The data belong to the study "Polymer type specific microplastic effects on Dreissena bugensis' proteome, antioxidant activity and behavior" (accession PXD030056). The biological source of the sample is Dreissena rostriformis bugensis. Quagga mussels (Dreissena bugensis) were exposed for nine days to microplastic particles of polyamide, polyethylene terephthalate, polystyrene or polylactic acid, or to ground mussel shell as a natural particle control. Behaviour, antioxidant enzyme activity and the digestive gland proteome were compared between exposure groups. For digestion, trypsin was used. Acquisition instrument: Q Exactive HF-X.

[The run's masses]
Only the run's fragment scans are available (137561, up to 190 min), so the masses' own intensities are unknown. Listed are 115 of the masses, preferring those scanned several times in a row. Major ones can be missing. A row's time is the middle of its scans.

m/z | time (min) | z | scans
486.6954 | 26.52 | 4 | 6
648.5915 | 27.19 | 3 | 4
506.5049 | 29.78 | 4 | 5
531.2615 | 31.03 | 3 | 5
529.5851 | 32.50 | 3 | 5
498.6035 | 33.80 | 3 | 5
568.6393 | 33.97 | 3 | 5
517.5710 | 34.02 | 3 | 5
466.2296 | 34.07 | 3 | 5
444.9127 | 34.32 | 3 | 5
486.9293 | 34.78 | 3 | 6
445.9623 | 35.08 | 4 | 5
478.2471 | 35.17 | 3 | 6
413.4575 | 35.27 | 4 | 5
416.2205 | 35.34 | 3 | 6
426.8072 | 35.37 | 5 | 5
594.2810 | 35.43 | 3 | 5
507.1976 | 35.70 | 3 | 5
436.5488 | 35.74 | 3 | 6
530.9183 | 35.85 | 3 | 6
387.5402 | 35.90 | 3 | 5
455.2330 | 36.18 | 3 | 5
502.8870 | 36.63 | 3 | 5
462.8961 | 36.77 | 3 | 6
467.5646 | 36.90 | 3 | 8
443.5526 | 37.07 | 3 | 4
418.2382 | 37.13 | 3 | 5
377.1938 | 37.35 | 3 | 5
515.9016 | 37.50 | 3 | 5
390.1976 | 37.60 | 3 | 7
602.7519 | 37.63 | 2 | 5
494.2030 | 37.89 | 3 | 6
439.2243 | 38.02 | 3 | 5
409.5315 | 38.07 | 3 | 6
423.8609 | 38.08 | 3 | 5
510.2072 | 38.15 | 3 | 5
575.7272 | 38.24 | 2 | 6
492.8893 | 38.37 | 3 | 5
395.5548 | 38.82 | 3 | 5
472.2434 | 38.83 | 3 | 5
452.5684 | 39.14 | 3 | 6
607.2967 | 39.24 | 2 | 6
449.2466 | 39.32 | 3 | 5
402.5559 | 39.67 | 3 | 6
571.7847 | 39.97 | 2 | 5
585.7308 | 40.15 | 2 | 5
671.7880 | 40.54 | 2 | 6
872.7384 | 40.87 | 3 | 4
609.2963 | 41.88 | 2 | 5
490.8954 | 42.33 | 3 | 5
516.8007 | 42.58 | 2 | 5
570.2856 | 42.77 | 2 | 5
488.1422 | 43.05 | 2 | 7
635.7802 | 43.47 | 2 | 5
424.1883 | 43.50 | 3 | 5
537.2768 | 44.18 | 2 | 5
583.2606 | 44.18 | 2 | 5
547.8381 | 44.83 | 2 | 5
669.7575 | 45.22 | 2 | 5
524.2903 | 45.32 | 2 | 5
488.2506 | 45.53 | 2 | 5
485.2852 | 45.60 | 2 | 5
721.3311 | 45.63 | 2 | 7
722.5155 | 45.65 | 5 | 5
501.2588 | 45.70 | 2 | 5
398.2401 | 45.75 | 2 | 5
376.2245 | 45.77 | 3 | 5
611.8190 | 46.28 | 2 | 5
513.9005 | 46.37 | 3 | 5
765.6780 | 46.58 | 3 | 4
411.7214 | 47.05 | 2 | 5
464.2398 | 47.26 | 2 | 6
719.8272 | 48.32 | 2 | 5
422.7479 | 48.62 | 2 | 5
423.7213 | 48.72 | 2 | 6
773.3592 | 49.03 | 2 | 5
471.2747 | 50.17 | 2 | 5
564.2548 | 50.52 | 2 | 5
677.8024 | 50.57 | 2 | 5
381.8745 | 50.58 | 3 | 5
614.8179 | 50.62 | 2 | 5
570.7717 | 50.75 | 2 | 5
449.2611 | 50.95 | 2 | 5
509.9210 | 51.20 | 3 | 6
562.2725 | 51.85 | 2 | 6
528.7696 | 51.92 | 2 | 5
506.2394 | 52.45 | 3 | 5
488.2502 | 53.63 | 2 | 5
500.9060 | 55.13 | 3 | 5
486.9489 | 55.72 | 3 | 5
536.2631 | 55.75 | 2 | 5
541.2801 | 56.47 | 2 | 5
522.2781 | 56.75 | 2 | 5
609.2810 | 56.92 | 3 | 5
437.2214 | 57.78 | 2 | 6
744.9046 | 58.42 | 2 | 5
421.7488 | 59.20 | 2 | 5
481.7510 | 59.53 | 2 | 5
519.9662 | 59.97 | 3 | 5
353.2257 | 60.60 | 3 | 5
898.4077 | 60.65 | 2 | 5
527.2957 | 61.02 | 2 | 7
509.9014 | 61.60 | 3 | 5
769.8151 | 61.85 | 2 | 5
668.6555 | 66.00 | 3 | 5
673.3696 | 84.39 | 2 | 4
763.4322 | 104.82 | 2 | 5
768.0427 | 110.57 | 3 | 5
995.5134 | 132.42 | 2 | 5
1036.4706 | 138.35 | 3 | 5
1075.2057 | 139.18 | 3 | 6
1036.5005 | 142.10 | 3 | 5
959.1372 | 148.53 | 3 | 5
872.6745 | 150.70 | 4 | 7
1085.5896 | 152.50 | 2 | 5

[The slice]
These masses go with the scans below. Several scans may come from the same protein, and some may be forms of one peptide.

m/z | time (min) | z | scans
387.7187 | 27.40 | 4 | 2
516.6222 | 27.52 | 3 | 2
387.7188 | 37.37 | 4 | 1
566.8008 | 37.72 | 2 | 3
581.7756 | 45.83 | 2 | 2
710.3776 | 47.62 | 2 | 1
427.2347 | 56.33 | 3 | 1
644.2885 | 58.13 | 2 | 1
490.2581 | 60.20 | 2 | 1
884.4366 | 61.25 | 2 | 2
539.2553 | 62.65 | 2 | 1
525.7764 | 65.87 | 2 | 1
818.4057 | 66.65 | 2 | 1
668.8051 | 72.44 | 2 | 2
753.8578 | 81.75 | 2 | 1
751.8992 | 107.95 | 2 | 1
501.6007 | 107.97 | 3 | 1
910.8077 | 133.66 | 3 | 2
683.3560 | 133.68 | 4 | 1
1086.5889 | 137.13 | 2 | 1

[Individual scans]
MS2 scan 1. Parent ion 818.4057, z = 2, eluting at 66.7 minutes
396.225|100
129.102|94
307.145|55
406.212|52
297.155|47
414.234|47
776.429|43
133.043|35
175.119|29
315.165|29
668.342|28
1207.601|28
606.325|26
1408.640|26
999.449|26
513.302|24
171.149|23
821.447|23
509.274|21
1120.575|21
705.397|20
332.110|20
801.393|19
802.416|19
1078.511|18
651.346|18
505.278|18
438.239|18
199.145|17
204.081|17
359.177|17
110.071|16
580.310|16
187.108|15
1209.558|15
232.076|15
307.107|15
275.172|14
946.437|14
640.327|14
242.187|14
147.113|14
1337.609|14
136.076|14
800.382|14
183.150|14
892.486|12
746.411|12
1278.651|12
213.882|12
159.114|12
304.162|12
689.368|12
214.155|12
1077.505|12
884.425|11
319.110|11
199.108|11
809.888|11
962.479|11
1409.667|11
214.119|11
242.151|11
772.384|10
Peptide call: KVAQMDTDLSIEER isolated at M+1
Estimated confidence: 0.70
Could also be: KVAQ(+0.98)MDTDLSIEER (0.10)
Either deamidation, or the instrument picked a heavier isotope.
Peak annotations under the best match: 175.12 is y1+; 304.16 is y2+; 746.41 is y6+; 962.48 is y8+; 1077.51 is y9+; 1078.51 is y9+ M+1

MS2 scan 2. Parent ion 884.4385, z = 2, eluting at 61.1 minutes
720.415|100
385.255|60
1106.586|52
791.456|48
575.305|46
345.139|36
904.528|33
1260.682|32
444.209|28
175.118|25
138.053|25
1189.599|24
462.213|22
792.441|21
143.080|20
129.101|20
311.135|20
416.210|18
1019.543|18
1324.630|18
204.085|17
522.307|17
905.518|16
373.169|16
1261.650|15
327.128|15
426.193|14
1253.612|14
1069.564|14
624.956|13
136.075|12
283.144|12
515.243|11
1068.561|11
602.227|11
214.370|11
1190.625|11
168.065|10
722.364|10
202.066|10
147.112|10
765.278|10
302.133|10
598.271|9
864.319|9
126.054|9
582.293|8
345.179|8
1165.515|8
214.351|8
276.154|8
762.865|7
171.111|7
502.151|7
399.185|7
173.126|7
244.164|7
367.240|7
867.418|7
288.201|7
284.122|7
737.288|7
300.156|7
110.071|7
Peptide call: AASDVAM(+15.99)SDLAPTHPIR
Estimated confidence: 0.99
Peak annotations: 175.12 is y1+; 288.20 is y2+; 385.26 is y3+; 522.31 is y4+; 720.42 is y6+; 791.46 is y7+; 904.53 is y8+; 1019.54 is y9+; 1106.59 is y10+; 1253.61 is y11+; 143.08 is b2+; 345.14 is b4+; 444.21 is b5+; 515.24 is b6+; 864.32 is b9+; 367.24 is y3-H2O+; 327.13 is b4-H2O+; 426.19 is b5-H2O+; 416.21 is a5+; 171.11 is internal VA; 284.12 is internal SDV-H2O; 300.16 is internal DLA; 302.13 is internal SDV; 373.17 is internal ASDV; 110.07 is immonium H

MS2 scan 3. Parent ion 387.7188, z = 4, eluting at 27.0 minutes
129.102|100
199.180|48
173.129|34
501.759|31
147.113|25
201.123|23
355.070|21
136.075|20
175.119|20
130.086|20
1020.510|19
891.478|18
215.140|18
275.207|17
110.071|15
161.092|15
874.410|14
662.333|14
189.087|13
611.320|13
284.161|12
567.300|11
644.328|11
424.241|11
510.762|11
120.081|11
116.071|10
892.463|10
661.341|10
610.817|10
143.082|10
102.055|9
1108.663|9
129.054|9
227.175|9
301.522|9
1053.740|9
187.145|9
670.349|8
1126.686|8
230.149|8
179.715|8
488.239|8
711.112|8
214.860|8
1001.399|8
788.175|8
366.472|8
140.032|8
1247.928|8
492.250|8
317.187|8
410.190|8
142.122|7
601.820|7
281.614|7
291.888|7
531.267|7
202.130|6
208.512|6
Peptide call: ILTSIETKEEEKK
Estimated confidence: 0.99
Peak annotations: 147.11 is y1+; 275.21 is y2+; 662.33 is y5+; 891.48 is y7+; 1020.51 is y8+; 510.76 is y8++; 567.30 is y9++; 610.82 is y10++; 661.34 is y11++; 227.18 is b2+; 129.10 is y1-H2O+; 130.09 is y1-NH3+; 644.33 is y5-H2O+; 501.76 is y8-H2O++; 601.82 is y10-H2O++; 199.18 is a2+; 102.06 is immonium E; 611.32 is y10++ M+1

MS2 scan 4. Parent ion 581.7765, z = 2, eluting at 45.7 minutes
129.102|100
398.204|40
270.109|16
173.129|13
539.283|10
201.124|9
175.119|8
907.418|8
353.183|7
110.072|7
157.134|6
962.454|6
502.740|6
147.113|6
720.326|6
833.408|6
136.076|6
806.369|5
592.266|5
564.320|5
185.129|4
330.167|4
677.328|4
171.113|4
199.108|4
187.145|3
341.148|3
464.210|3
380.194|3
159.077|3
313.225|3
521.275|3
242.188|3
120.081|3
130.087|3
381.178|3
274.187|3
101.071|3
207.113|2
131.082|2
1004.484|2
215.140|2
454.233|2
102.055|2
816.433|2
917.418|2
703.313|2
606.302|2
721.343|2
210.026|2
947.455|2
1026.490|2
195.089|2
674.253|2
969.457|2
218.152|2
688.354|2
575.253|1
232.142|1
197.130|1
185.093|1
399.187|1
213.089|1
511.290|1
Peptide call: ASPTEAC(+57.02)DLAK
Estimated confidence: 0.90
Peak annotations: 147.11 is y1+; 218.15 is y2+; 606.30 is y5+; 677.33 is y6+; 806.37 is y7+; 907.42 is y8+; 1004.48 is y9+; 502.74 is y9++; 159.08 is b2+; 129.10 is y1-H2O+; 130.09 is y1-NH3+; 201.12 is y2-NH3+; 313.23 is y3-H2O+; 330.17 is y6-H2O++; 131.08 is a2+; 102.06 is immonium E

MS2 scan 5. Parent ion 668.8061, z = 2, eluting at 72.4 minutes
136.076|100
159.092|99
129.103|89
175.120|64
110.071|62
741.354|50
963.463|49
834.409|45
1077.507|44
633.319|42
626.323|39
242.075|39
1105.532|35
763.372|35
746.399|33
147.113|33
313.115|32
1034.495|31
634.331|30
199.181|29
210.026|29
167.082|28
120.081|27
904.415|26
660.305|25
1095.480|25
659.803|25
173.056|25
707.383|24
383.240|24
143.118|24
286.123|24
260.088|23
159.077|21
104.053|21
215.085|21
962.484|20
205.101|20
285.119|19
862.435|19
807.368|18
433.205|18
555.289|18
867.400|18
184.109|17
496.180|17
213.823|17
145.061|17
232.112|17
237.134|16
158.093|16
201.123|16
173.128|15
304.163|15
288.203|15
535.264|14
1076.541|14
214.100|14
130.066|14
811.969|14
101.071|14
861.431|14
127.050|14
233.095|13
Peptide call: QMDTDLSIEER
Estimated confidence: 0.99
Peak annotations: 175.12 is y1+; 304.16 is y2+; 433.21 is y3+; 633.32 is y5+; 746.40 is y6+; 861.43 is y7+; 962.48 is y8+; 1077.51 is y9+; 904.42 is b8+; 158.09 is y1-NH3+; 101.07 is a1+; 232.11 is a2+; 659.80 is parent-H2O++; 660.31 is parent-NH3++; 104.05 is immonium M

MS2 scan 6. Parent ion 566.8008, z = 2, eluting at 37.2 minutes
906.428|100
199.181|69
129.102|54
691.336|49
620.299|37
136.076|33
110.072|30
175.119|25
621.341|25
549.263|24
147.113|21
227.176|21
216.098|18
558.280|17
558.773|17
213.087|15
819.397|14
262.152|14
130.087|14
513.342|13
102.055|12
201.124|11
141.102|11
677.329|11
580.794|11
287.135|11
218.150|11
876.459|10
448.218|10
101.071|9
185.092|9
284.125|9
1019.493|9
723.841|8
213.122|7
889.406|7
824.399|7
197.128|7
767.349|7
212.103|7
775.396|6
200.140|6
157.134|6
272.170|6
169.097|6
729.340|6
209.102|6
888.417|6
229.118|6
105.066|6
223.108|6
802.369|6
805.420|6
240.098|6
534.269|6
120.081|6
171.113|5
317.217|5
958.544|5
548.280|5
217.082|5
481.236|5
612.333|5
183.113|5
Peptide call: LISQAATGESR
Estimated confidence: 0.99
Peak annotations: 175.12 is y1+; 262.15 is y2+; 448.22 is y4+; 549.26 is y5+; 620.30 is y6+; 691.34 is y7+; 819.40 is y8+; 906.43 is y9+; 227.18 is b2+; 802.37 is y8-NH3+; 888.42 is y9-H2O+; 889.41 is y9-NH3+; 199.18 is a2+; 183.11 is internal IS-H2O; 201.12 is internal IS; 216.10 is internal SQ; 217.08 is internal ES; 287.14 is internal SQA; 101.07 is immonium Q; 102.06 is immonium E

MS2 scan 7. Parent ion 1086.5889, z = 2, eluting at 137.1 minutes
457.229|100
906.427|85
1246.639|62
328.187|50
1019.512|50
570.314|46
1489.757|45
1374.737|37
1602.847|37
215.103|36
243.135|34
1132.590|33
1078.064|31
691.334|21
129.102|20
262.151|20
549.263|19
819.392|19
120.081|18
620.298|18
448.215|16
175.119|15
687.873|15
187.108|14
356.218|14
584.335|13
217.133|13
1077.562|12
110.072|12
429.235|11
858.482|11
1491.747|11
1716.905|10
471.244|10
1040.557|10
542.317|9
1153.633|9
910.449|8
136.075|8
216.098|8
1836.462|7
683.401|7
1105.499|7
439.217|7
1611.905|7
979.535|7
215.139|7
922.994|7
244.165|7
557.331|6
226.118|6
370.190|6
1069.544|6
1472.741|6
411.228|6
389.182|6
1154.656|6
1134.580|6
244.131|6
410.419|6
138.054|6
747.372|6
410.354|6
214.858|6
Relative to scan 6, this peptide measures about 1039.58 Da heavier. Recurring here: scan 6's y1+, y2+, y4+, y5+, y6+, y7+, y8+ and y9+.
Peptide call: DVLEILDKNLISQAATGESR
Estimated confidence: 0.90
Peak annotations: 175.12 is y1+; 262.15 is y2+; 448.22 is y4+; 549.26 is y5+; 620.30 is y6+; 691.33 is y7+; 819.39 is y8+; 906.43 is y9+; 1019.51 is y10+; 1132.59 is y11+; 1246.64 is y12+; 1374.74 is y13+; 687.87 is y13++; 1489.76 is y14+; 1602.85 is y15+; 922.99 is y17++; 979.54 is y18++; 215.10 is b2+; 328.19 is b3+; 457.23 is b4+; 570.31 is b5+; 683.40 is b6+; 1040.56 is b9+; 1153.63 is b10+; 1472.74 is y14-NH3+; 439.22 is b4-H2O+; 187.11 is a2+; 429.24 is a4+; 542.32 is a5+; 1077.56 is parent-H2O++; 1078.06 is parent-NH3++; 215.14 is internal LE-CO; 216.10 is internal SQ; 243.14 is internal LE; 244.13 is internal DK; 356.22 is internal LEI; 471.24 is internal EILD

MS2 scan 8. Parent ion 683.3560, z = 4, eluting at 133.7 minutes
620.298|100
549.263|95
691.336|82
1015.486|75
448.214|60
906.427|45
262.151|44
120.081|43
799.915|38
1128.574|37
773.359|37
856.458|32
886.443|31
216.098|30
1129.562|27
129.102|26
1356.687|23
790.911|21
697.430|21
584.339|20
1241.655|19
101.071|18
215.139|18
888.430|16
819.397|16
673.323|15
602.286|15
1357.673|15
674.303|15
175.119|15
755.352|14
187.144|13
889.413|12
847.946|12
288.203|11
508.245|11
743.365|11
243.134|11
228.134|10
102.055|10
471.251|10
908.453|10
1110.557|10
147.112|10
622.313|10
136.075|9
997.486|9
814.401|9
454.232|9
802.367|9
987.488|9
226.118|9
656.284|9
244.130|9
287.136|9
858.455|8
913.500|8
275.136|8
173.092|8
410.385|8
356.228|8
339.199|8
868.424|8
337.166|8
Relative to scan 7, the neutral mass is about 558.23 Da heavier. Recurring here: that scan's y1+, y2+, y4+, y5+, y6+, y7+, y8+ and y9+. Moved by the same mass: that scan's b6+ to 1241.66 (b10+ here).
Peptide call: EIC(+57.02)RDVLEILDKNLISQAATGESR
Estimated confidence: 0.99
Peak annotations: 175.12 is y1+; 262.15 is y2+; 448.21 is y4+; 549.26 is y5+; 275.14 is y5++; 620.30 is y6+; 691.34 is y7+; 819.40 is y8+; 906.43 is y9+; 243.13 is b2+; 773.36 is b6+; 886.44 is b7+; 1015.49 is b8+; 508.25 is b8++; 1128.57 is b9+; 1241.66 is b10+; 1356.69 is b11+; 799.92 is b13++; 856.46 is b14++; 216.10 is y4-NH3++; 602.29 is y6-H2O+; 673.32 is y7-H2O+; 337.17 is y7-H2O++; 802.37 is y8-NH3+; 889.41 is y9-NH3+; 656.28 is b5-H2O+; 755.35 is b6-H2O+; 868.42 is b7-H2O+; 997.49 is b8-H2O+; 1110.56 is b9-H2O+; 790.91 is b13-H2O++; 847.95 is b14-NH3++; 102.06 is a1+; 215.14 is a2+; 858.46 is a7+; 987.49 is a8+; 173.09 is internal AT; 228.13 is internal NL; 244.13 is internal DK; 287.14 is internal SQA; 356.23 is internal KNL; 101.07 is immonium Q

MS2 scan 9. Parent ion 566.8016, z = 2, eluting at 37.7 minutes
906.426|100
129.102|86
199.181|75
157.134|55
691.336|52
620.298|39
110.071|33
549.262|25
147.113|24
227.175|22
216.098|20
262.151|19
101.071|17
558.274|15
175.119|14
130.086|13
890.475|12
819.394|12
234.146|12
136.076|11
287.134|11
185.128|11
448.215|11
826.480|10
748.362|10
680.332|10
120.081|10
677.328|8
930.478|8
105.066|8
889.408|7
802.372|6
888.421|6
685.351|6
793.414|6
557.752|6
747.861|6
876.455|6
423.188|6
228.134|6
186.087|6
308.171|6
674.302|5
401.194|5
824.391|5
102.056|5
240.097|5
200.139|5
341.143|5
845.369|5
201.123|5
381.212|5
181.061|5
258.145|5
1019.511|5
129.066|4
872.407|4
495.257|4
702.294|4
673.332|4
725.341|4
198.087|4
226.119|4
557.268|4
Same precursor as scan 6. Recurring here: scan 6's y1+, y2+, y4+, y5+, y6+, y7+, y8+ and y9+.
Peptide call: LISQAATGESR
Estimated confidence: 0.99
Peak annotations: 175.12 is y1+; 262.15 is y2+; 448.22 is y4+; 549.26 is y5+; 620.30 is y6+; 691.34 is y7+; 819.39 is y8+; 906.43 is y9+; 1019.51 is y10+; 227.18 is b2+; 673.33 is y7-H2O+; 802.37 is y8-NH3+; 401.19 is y8-H2O++; 888.42 is y9-H2O+; 889.41 is y9-NH3+; 199.18 is a2+; 198.09 is internal SQ-H2O; 201.12 is internal IS; 216.10 is internal SQ; 287.13 is internal SQA; 101.07 is immonium Q; 102.06 is immonium E

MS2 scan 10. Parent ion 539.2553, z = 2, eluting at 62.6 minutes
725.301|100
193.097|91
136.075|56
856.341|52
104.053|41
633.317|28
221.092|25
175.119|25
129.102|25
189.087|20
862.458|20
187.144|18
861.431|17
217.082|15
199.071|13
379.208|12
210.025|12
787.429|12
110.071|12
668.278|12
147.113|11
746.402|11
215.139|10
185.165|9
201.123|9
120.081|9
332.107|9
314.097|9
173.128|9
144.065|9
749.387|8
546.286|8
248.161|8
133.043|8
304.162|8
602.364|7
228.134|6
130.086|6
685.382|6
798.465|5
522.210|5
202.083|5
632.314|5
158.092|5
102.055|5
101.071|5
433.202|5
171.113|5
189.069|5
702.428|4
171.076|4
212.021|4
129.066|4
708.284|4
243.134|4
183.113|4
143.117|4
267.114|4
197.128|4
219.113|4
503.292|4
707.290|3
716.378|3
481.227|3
Relative to scan 5, this peptide measures about 259.10 Da lighter. Recurring here: scan 5's y1+, y2+, y3+, y5+, y6+ and y7+.
Peptide call: DTDLSIEER
Estimated confidence: 0.99
Peak annotations: 175.12 is y1+; 304.16 is y2+; 433.20 is y3+; 546.29 is y4+; 633.32 is y5+; 746.40 is y6+; 861.43 is y7+; 217.08 is b2+; 332.11 is b3+; 158.09 is y1-NH3+; 199.07 is b2-H2O+; 314.10 is b3-H2O+; 189.09 is a2+; 102.06 is immonium E

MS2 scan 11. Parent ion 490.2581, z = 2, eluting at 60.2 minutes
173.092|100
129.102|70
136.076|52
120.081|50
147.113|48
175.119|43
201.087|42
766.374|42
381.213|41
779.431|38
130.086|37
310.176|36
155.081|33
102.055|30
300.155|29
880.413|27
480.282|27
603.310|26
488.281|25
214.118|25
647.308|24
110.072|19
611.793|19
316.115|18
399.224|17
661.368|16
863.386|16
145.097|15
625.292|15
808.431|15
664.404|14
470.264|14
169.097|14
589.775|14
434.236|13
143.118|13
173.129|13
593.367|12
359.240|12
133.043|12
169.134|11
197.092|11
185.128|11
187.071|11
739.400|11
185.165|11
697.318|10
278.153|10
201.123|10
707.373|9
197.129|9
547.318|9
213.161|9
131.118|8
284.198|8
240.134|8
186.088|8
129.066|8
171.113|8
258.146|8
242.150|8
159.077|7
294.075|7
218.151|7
Peptide call: AEDALVAYK
Estimated confidence: 0.99
Peak annotations: 147.11 is y1+; 310.18 is y2+; 381.21 is y3+; 480.28 is y4+; 593.37 is y5+; 664.40 is y6+; 779.43 is y7+; 201.09 is b2+; 316.12 is b3+; 129.10 is y1-H2O+; 130.09 is y1-NH3+; 173.09 is a2+; 284.20 is internal ALV; 300.16 is internal DAL; 399.22 is internal DALV; 102.06 is immonium E; 136.08 is immonium Y

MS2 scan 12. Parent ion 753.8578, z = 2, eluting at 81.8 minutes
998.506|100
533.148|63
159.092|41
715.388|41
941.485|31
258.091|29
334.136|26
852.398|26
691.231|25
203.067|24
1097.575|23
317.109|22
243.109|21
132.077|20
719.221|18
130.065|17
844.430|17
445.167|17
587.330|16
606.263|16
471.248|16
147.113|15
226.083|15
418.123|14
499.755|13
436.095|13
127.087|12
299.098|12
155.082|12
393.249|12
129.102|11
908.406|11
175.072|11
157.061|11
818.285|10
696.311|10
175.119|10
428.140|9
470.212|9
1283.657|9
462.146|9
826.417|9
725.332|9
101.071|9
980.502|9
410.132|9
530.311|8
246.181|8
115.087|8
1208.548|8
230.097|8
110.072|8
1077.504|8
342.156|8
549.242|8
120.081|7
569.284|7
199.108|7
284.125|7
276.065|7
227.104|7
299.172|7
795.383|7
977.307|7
Peptide call: VAQMDTDLSIEER
Estimated confidence: 0.90
Peak annotations: 175.12 is y1+; 1077.50 is y9+; 1208.55 is y10+; 299.17 is b3+; 101.07 is immonium Q
Probable second peptide in the scan: SDNEPC(+57.02)C(+57.02)DWVGPEGAGHFVK, charge 3, m/z 754.32; its peaks: 147.11 is y1+; 203.07 is b2+; 246.18 is y2+; 317.11 is b3+; 393.25 is y3+; 530.31 is y4+; 587.33 is y5+; 715.39 is y7+; 844.43 is y8+; 941.49 is y9+; 998.51 is y10+; 1097.58 is y11+; 1283.66 is y12+

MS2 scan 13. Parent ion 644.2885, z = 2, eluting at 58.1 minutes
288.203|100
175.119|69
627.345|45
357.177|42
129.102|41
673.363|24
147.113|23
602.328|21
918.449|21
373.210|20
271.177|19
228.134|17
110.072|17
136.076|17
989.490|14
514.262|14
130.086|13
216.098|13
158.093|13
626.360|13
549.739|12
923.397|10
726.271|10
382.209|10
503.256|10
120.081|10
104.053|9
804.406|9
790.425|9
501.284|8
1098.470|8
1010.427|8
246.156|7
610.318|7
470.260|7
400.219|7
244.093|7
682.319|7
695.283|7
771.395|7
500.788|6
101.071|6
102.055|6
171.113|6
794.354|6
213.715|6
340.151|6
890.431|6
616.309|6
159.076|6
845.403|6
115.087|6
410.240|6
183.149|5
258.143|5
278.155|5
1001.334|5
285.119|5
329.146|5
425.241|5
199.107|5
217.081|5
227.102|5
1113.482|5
Peptide call: RYDEMVESMK
Estimated confidence: 0.85
Peak annotations: 147.11 is y1+; 278.16 is y2+; 695.28 is b5+; 794.35 is b6+; 923.40 is b7+; 1010.43 is b8+; 129.10 is y1-H2O+; 130.09 is y1-NH3+; 102.06 is immonium E; 104.05 is immonium M; 136.08 is immonium Y

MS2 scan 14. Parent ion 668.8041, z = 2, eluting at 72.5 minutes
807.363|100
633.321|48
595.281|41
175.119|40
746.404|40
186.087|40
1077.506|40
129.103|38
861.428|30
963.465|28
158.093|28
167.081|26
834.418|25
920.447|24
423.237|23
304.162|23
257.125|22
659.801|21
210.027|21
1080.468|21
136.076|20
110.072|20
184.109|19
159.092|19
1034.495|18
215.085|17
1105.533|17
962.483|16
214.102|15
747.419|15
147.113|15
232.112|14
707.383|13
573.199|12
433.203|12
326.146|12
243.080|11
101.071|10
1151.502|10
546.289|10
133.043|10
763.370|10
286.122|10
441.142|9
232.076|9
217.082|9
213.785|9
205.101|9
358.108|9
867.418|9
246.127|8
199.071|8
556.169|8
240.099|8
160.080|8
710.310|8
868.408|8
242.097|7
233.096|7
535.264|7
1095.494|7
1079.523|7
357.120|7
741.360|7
The same precursor as scan 5 and at about the same time. Shared peaks include scan 5's y1+, y2+, y3+, y5+, y6+, y7+, y8+ and y9+.
Peptide call: QMDTDLSIEER
Estimated confidence: 0.99
Peak annotations: 175.12 is y1+; 304.16 is y2+; 433.20 is y3+; 546.29 is y4+; 633.32 is y5+; 746.40 is y6+; 861.43 is y7+; 962.48 is y8+; 1077.51 is y9+; 158.09 is y1-NH3+; 242.10 is b2-H2O+; 243.08 is b2-NH3+; 357.12 is b3-H2O+; 358.11 is b3-NH3+; 573.20 is b5-H2O+; 101.07 is a1+; 232.11 is a2+; 659.80 is parent-H2O++

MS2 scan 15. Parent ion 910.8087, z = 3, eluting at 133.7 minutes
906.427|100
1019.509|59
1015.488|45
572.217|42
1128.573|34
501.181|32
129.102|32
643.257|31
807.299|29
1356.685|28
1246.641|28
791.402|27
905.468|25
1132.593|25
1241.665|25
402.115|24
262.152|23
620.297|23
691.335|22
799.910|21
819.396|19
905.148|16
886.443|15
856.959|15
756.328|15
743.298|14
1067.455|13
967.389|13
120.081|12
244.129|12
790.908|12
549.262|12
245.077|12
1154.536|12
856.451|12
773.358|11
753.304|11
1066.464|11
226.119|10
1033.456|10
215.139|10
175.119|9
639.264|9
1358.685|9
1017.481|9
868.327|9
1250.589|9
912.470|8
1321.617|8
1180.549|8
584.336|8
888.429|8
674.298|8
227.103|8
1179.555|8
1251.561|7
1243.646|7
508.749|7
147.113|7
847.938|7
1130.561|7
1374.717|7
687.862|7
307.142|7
Same neutral mass as scan 8, in a different charge state and at about the same time. Shared peaks include scan 8's b14++, y1+, y2+, y5+, y6+, y7+, y8+ and y9+.
Peptide call: EIC(+57.02)RDVLEILDKNLISQAATGESR
Estimated confidence: 0.99
Peak annotations: 175.12 is y1+; 262.15 is y2+; 549.26 is y5+; 620.30 is y6+; 691.34 is y7+; 819.40 is y8+; 906.43 is y9+; 1019.51 is y10+; 1132.59 is y11+; 1246.64 is y12+; 1374.72 is y13+; 687.86 is y13++; 674.30 is b5+; 773.36 is b6+; 886.44 is b7+; 1015.49 is b8+; 1128.57 is b9+; 1241.67 is b10+; 1356.69 is b11+; 799.91 is b13++; 856.45 is b14++; 888.43 is y9-H2O+; 756.33 is b6-NH3+; 790.91 is b13-H2O++; 791.40 is b13-NH3++; 847.94 is b14-NH3++; 215.14 is a2+; 244.13 is internal DK; 856.96 is b14++ M+1

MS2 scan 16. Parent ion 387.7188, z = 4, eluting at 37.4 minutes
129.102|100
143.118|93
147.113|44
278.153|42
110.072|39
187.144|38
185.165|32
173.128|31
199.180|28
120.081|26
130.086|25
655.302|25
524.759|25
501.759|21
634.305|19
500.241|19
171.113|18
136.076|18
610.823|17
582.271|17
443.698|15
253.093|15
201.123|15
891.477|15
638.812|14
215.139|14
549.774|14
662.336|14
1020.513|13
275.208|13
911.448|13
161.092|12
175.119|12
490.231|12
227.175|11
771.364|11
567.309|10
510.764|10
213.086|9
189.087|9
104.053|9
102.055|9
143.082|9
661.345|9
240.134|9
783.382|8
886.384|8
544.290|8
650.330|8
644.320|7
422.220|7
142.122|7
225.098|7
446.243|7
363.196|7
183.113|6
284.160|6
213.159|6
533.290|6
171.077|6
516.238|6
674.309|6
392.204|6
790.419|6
The same precursor as scan 3, but 10 min later. Shared peaks include that scan's y2+, y5+, y7+, y8+, y8++, y9++, y10++ and y11++.
Peptide call: ILTSIETKEEEKK
Estimated confidence: 0.99
Peak annotations: 147.11 is y1+; 275.21 is y2+; 533.29 is y4+; 662.34 is y5+; 790.42 is y6+; 891.48 is y7+; 446.24 is y7++; 1020.51 is y8+; 510.76 is y8++; 567.31 is y9++; 610.82 is y10++; 661.35 is y11++; 227.18 is b2+; 129.10 is y1-H2O+; 130.09 is y1-NH3+; 644.32 is y5-H2O+; 501.76 is y8-H2O++; 199.18 is a2+; 102.06 is immonium E

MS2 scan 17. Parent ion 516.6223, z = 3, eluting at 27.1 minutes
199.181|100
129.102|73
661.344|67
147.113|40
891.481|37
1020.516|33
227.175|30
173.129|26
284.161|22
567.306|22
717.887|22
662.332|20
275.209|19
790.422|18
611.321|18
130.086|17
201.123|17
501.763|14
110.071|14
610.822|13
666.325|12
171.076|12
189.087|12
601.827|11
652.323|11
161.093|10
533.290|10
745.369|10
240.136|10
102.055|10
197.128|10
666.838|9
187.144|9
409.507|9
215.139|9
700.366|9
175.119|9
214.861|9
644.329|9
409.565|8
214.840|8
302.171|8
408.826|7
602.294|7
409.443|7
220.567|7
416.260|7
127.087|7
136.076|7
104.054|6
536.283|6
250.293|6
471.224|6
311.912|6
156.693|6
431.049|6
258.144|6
The same neutral mass as scan 3, at another charge and at about the same time. Shared peaks include that scan's y1+, y2+, y5+, y7+, y8+, y9++, y10++ and y11++.
Peptide call: ILTSIETKEEEKK
Estimated confidence: 0.99
Peak annotations: 147.11 is y1+; 275.21 is y2+; 533.29 is y4+; 662.33 is y5+; 790.42 is y6+; 891.48 is y7+; 1020.52 is y8+; 567.31 is y9++; 610.82 is y10++; 661.34 is y11++; 717.89 is y12++; 227.18 is b2+; 129.10 is y1-H2O+; 130.09 is y1-NH3+; 258.14 is y4-H2O++; 644.33 is y5-H2O+; 501.76 is y8-H2O++; 199.18 is a2+; 161.09 is internal TS-CO; 171.08 is internal TS-H2O; 173.13 is internal SI-CO; 187.14 is internal LT-CO; 189.09 is internal TS; 197.13 is internal LT-H2O; 201.12 is internal SI; 215.14 is internal LT; 284.16 is internal LTS-H2O; 302.17 is internal LTS; 102.06 is immonium E; 611.32 is y10++ M+1

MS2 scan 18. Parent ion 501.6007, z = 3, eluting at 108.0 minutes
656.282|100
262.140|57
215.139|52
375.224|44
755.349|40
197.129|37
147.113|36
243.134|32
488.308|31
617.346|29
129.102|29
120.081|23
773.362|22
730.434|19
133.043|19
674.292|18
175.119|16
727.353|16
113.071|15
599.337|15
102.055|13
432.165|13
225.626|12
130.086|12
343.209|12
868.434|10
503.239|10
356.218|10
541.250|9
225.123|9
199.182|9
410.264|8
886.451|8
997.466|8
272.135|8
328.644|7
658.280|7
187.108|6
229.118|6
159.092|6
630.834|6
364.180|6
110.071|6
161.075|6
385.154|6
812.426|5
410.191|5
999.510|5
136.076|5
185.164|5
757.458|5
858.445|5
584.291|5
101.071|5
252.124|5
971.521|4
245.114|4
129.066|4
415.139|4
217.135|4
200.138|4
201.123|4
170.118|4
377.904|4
Compared with scan 8, this peptide measures about 1227.61 Da lighter. Recurring here: that scan's b2+, b6+ and b7+.
Peptide call: EIC(+57.02)RDVLEILDK
Estimated confidence: 0.99
Peak annotations: 147.11 is y1+; 262.14 is y2+; 375.22 is y3+; 488.31 is y4+; 617.35 is y5+; 730.43 is y6+; 630.83 is y10++; 243.13 is b2+; 674.29 is b5+; 773.36 is b6+; 886.45 is b7+; 129.10 is y1-H2O+; 130.09 is y1-NH3+; 245.11 is y2-NH3+; 599.34 is y5-H2O+; 225.12 is b2-H2O+; 385.15 is b3-H2O+; 541.25 is b4-H2O+; 656.28 is b5-H2O+; 328.64 is b5-H2O++; 755.35 is b6-H2O+; 868.43 is b7-H2O+; 102.06 is a1+; 215.14 is a2+; 858.45 is a7+; 201.12 is internal LD-CO; 229.12 is internal LD; 272.14 is internal RD; 356.22 is internal LEI; 432.17 is internal C(+57.02)RD; 133.04 is immonium C(cam)

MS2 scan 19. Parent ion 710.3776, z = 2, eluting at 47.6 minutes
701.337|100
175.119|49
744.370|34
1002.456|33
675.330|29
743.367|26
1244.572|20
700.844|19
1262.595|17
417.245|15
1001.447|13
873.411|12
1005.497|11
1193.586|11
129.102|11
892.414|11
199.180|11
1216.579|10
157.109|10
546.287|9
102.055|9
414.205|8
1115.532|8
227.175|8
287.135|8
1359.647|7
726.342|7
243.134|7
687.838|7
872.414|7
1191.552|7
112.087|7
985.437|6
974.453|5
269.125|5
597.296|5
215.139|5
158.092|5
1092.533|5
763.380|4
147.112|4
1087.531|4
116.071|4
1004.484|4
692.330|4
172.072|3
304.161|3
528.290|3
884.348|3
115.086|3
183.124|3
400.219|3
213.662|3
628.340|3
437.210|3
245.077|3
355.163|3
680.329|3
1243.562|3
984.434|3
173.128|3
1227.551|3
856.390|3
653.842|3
Compared with scan 17, this peptide measures about 128.10 Da lighter. The peaks in common include that scan's b2+ and y1+. Shifted by that mass, divided by the ion's charge: that scan's y7+ to 763.38 (y6+ here), y8+ to 892.41 (y7+ here), y11++ to 597.30 (y10++ here), y12++ to 653.84 (y11++ here).
Peptide call: ILTSIETKEEEK
Estimated confidence: 0.85
Peak annotations: 147.11 is y1+; 763.38 is y6+; 892.41 is y7+; 1005.50 is y8+; 1092.53 is y9+; 1193.59 is y10+; 597.30 is y10++; 653.84 is y11++; 227.18 is b2+; 129.10 is y1-H2O+; 199.18 is a2+; 102.06 is immonium E
Probable second peptide in the scan: RAGELTDEEIER, charge 2, m/z 709.35; its peaks: 175.12 is y1+; 304.16 is y2+; 414.21 is b4+; 417.25 is y3+; 546.29 is y4+; 628.34 is b6+; 675.33 is y5+; 743.37 is b7+; 1001.45 is b9+; 1004.48 is y8+

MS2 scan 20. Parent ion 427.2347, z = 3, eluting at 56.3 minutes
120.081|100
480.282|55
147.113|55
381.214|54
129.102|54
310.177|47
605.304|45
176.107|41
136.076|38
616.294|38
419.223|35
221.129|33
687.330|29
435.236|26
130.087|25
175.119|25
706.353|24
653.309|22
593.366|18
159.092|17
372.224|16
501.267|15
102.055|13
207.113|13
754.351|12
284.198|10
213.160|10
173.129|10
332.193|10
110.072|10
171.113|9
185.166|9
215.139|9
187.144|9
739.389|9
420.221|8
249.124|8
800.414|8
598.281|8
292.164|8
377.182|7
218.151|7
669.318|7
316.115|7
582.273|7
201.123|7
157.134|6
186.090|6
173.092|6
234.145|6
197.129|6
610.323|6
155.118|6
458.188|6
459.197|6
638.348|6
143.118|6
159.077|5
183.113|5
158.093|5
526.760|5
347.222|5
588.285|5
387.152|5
Compared with scan 11, the neutral mass is about 300.18 Da heavier. Shared peaks include scan 11's y1+, y2+, y3+, y4+ and y5+. Moved by the same mass: scan 11's b2+ to 501.27 (b5+ here), b3+ to 616.29 (b6+ here).
Peptide call: KTAAEDALVAYK
Estimated confidence: 0.99
Peak annotations: 147.11 is y1+; 310.18 is y2+; 381.21 is y3+; 480.28 is y4+; 593.37 is y5+; 372.22 is b4+; 501.27 is b5+; 616.29 is b6+; 687.33 is b7+; 800.41 is b8+; 129.10 is y1-H2O+; 130.09 is y1-NH3+; 292.16 is y2-H2O+; 598.28 is b6-H2O+; 669.32 is b7-H2O+; 284.20 is internal ALV; 316.12 is internal AED; 387.15 is internal AAED; 102.06 is immonium E; 136.08 is immonium Y

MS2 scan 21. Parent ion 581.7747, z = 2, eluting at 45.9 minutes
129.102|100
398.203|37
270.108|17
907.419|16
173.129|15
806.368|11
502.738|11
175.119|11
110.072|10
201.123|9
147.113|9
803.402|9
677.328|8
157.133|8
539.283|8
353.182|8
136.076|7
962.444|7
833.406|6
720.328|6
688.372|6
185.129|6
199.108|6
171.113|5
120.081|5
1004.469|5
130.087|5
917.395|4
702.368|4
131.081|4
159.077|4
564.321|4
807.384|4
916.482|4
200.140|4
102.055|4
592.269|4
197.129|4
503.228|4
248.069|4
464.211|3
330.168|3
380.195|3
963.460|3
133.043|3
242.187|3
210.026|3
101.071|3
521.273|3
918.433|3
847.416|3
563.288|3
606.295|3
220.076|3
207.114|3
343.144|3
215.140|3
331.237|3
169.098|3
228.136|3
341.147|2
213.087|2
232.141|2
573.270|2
The same precursor as scan 4 and at about the same time. The peaks in common include that scan's b2+, y1+, y5+, y6+, y7+, y8+, y9+ and y9++.
Peptide call: ASPTEAC(+57.02)DLAK
Estimated confidence: 0.99
Peak annotations: 147.11 is y1+; 331.24 is y3+; 606.30 is y5+; 677.33 is y6+; 806.37 is y7+; 907.42 is y8+; 1004.47 is y9+; 502.74 is y9++; 159.08 is b2+; 129.10 is y1-H2O+; 130.09 is y1-NH3+; 200.14 is y2-H2O+; 201.12 is y2-NH3+; 330.17 is y6-H2O++; 131.08 is a2+; 228.14 is a3+; 573.27 is parent-NH3++; 102.06 is immonium E; 133.04 is immonium C(cam)

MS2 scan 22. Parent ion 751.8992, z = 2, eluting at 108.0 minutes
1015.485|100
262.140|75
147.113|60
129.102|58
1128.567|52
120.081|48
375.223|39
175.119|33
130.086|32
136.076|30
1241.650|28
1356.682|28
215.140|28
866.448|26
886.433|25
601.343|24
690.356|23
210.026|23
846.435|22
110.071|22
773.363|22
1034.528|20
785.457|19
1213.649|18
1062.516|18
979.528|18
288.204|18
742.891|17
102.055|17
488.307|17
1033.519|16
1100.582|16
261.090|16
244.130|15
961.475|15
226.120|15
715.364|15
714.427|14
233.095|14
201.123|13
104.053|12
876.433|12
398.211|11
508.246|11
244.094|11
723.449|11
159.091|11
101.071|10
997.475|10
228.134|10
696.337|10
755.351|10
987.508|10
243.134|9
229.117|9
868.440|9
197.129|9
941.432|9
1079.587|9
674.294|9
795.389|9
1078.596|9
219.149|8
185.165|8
Same neutral mass as scan 18, at another charge and at about the same time. Shared peaks include that scan's b2+, b5+, b6+, y1+, y2+, y3+ and y4+.
Peptide call: EIC(+57.02)RDVLEILDK
Estimated confidence: 0.99
Peak annotations: 147.11 is y1+; 262.14 is y2+; 375.22 is y3+; 488.31 is y4+; 243.13 is b2+; 674.29 is b5+; 773.36 is b6+; 1015.49 is b8+; 508.25 is b8++; 1128.57 is b9+; 1241.65 is b10+; 1356.68 is b11+; 129.10 is y1-H2O+; 130.09 is y1-NH3+; 244.13 is y2-H2O+; 755.35 is b6-H2O+; 868.44 is b7-H2O+; 997.48 is b8-H2O+; 102.06 is a1+; 215.14 is a2+; 1100.58 is a9+; 742.89 is parent-H2O++; 201.12 is internal LD-CO; 229.12 is internal LD

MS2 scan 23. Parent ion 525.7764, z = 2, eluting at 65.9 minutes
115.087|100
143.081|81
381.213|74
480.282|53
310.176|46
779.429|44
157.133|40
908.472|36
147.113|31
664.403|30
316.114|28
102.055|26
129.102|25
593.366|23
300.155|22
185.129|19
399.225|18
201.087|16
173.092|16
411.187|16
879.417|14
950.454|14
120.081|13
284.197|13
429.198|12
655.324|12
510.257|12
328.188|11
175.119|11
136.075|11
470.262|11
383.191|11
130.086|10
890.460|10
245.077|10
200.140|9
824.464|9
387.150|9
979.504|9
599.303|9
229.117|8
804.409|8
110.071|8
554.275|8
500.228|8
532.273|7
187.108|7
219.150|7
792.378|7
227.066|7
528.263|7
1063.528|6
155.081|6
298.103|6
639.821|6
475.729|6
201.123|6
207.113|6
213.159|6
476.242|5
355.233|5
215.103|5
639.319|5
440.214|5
Against scan 11, this peptide measures about 71.04 Da heavier. Recurring here: that scan's y1+, y2+, y3+, y4+, y5+, y6+ and y7+. Moved by the same mass: that scan's b3+ to 387.15 (b4+ here).
Peptide call: AAEDALVAYK
Estimated confidence: 0.99
Peak annotations: 147.11 is y1+; 310.18 is y2+; 381.21 is y3+; 480.28 is y4+; 593.37 is y5+; 664.40 is y6+; 779.43 is y7+; 908.47 is y8+; 979.50 is y9+; 143.08 is b2+; 387.15 is b4+; 129.10 is y1-H2O+; 130.09 is y1-NH3+; 890.46 is y8-H2O+; 115.09 is a2+; 157.13 is internal AL-CO; 173.09 is internal AE-CO; 185.13 is internal AL; 201.09 is internal AE; 213.16 is internal LV; 227.07 is internal ED-H2O; 245.08 is internal ED; 284.20 is internal ALV; 298.10 is internal AED-H2O; 300.16 is internal DAL; 316.11 is internal AED; 355.23 is internal ALVA; 399.23 is internal DALV; 429.20 is internal EDAL; 102.06 is immonium E; 136.08 is immonium Y

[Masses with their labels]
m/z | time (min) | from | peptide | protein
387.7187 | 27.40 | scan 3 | ILTSIETKEEEKK | 14-3-3 protein epsilon (A0A9D4NB14)
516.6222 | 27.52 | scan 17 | ILTSIETKEEEKK | 14-3-3 protein epsilon (A0A9D4NB14)
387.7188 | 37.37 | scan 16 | ILTSIETKEEEKK | 14-3-3 protein epsilon (A0A9D4NB14)
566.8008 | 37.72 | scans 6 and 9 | LISQAATGESR | 14-3-3 protein epsilon (A0A9D4NB14)
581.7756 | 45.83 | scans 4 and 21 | ASPTEAC(+57.02)DLAK | a variant or close relative of 14-3-3 protein epsilon (A0A9D4NB14)
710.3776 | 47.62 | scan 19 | ILTSIETKEEEK | 14-3-3 protein epsilon (A0A9D4NB14)
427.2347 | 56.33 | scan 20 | KTAAEDALVAYK | 14-3-3 protein epsilon (A0A9D4NB14)
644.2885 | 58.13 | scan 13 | RYDEMVESMK | 14-3-3 protein epsilon (A0A9D4NB14)
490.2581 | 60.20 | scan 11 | AEDALVAYK | 14-3-3 protein epsilon (A0A9D4NB14)
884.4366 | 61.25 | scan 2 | AASDVAM(+15.99)SDLAPTHPIR | 14-3-3 protein epsilon (A0A9D4NB14)
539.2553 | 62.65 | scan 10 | DTDLSIEER | 14-3-3 protein epsilon (A0A9D4NB14)
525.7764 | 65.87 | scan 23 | AAEDALVAYK | 14-3-3 protein epsilon (A0A9D4NB14)
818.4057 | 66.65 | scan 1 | KVAQMDTDLSIEER isolated at M+1 (uncertain) | 14-3-3 protein epsilon (A0A9D4NB14)
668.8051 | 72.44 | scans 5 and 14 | QMDTDLSIEER | 14-3-3 protein epsilon (A0A9D4NB14)
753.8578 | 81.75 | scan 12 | VAQMDTDLSIEER | 14-3-3 protein epsilon (A0A9D4NB14)
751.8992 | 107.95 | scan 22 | EIC(+57.02)RDVLEILDK | 14-3-3 protein epsilon (A0A9D4NB14)
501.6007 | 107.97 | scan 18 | EIC(+57.02)RDVLEILDK | 14-3-3 protein epsilon (A0A9D4NB14)
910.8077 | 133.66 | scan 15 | EIC(+57.02)RDVLEILDKNLISQAATGESR | 14-3-3 protein epsilon (A0A9D4NB14)
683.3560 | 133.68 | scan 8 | EIC(+57.02)RDVLEILDKNLISQAATGESR | 14-3-3 protein epsilon (A0A9D4NB14)
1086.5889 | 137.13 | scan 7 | DVLEILDKNLISQAATGESR | 14-3-3 protein epsilon (A0A9D4NB14)

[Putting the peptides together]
- Scans 1, 2, 3, 4, 5, 6, 7, 8, 9, 10, 11, 12, 13, 14, 15, 16, 17, 18, 19, 20, 21, 22 and 23: 16 peptides of 14-3-3 protein epsilon (DPMN_015430, A0A9D4NB14, Dreissena polymorpha) or of its close relatives.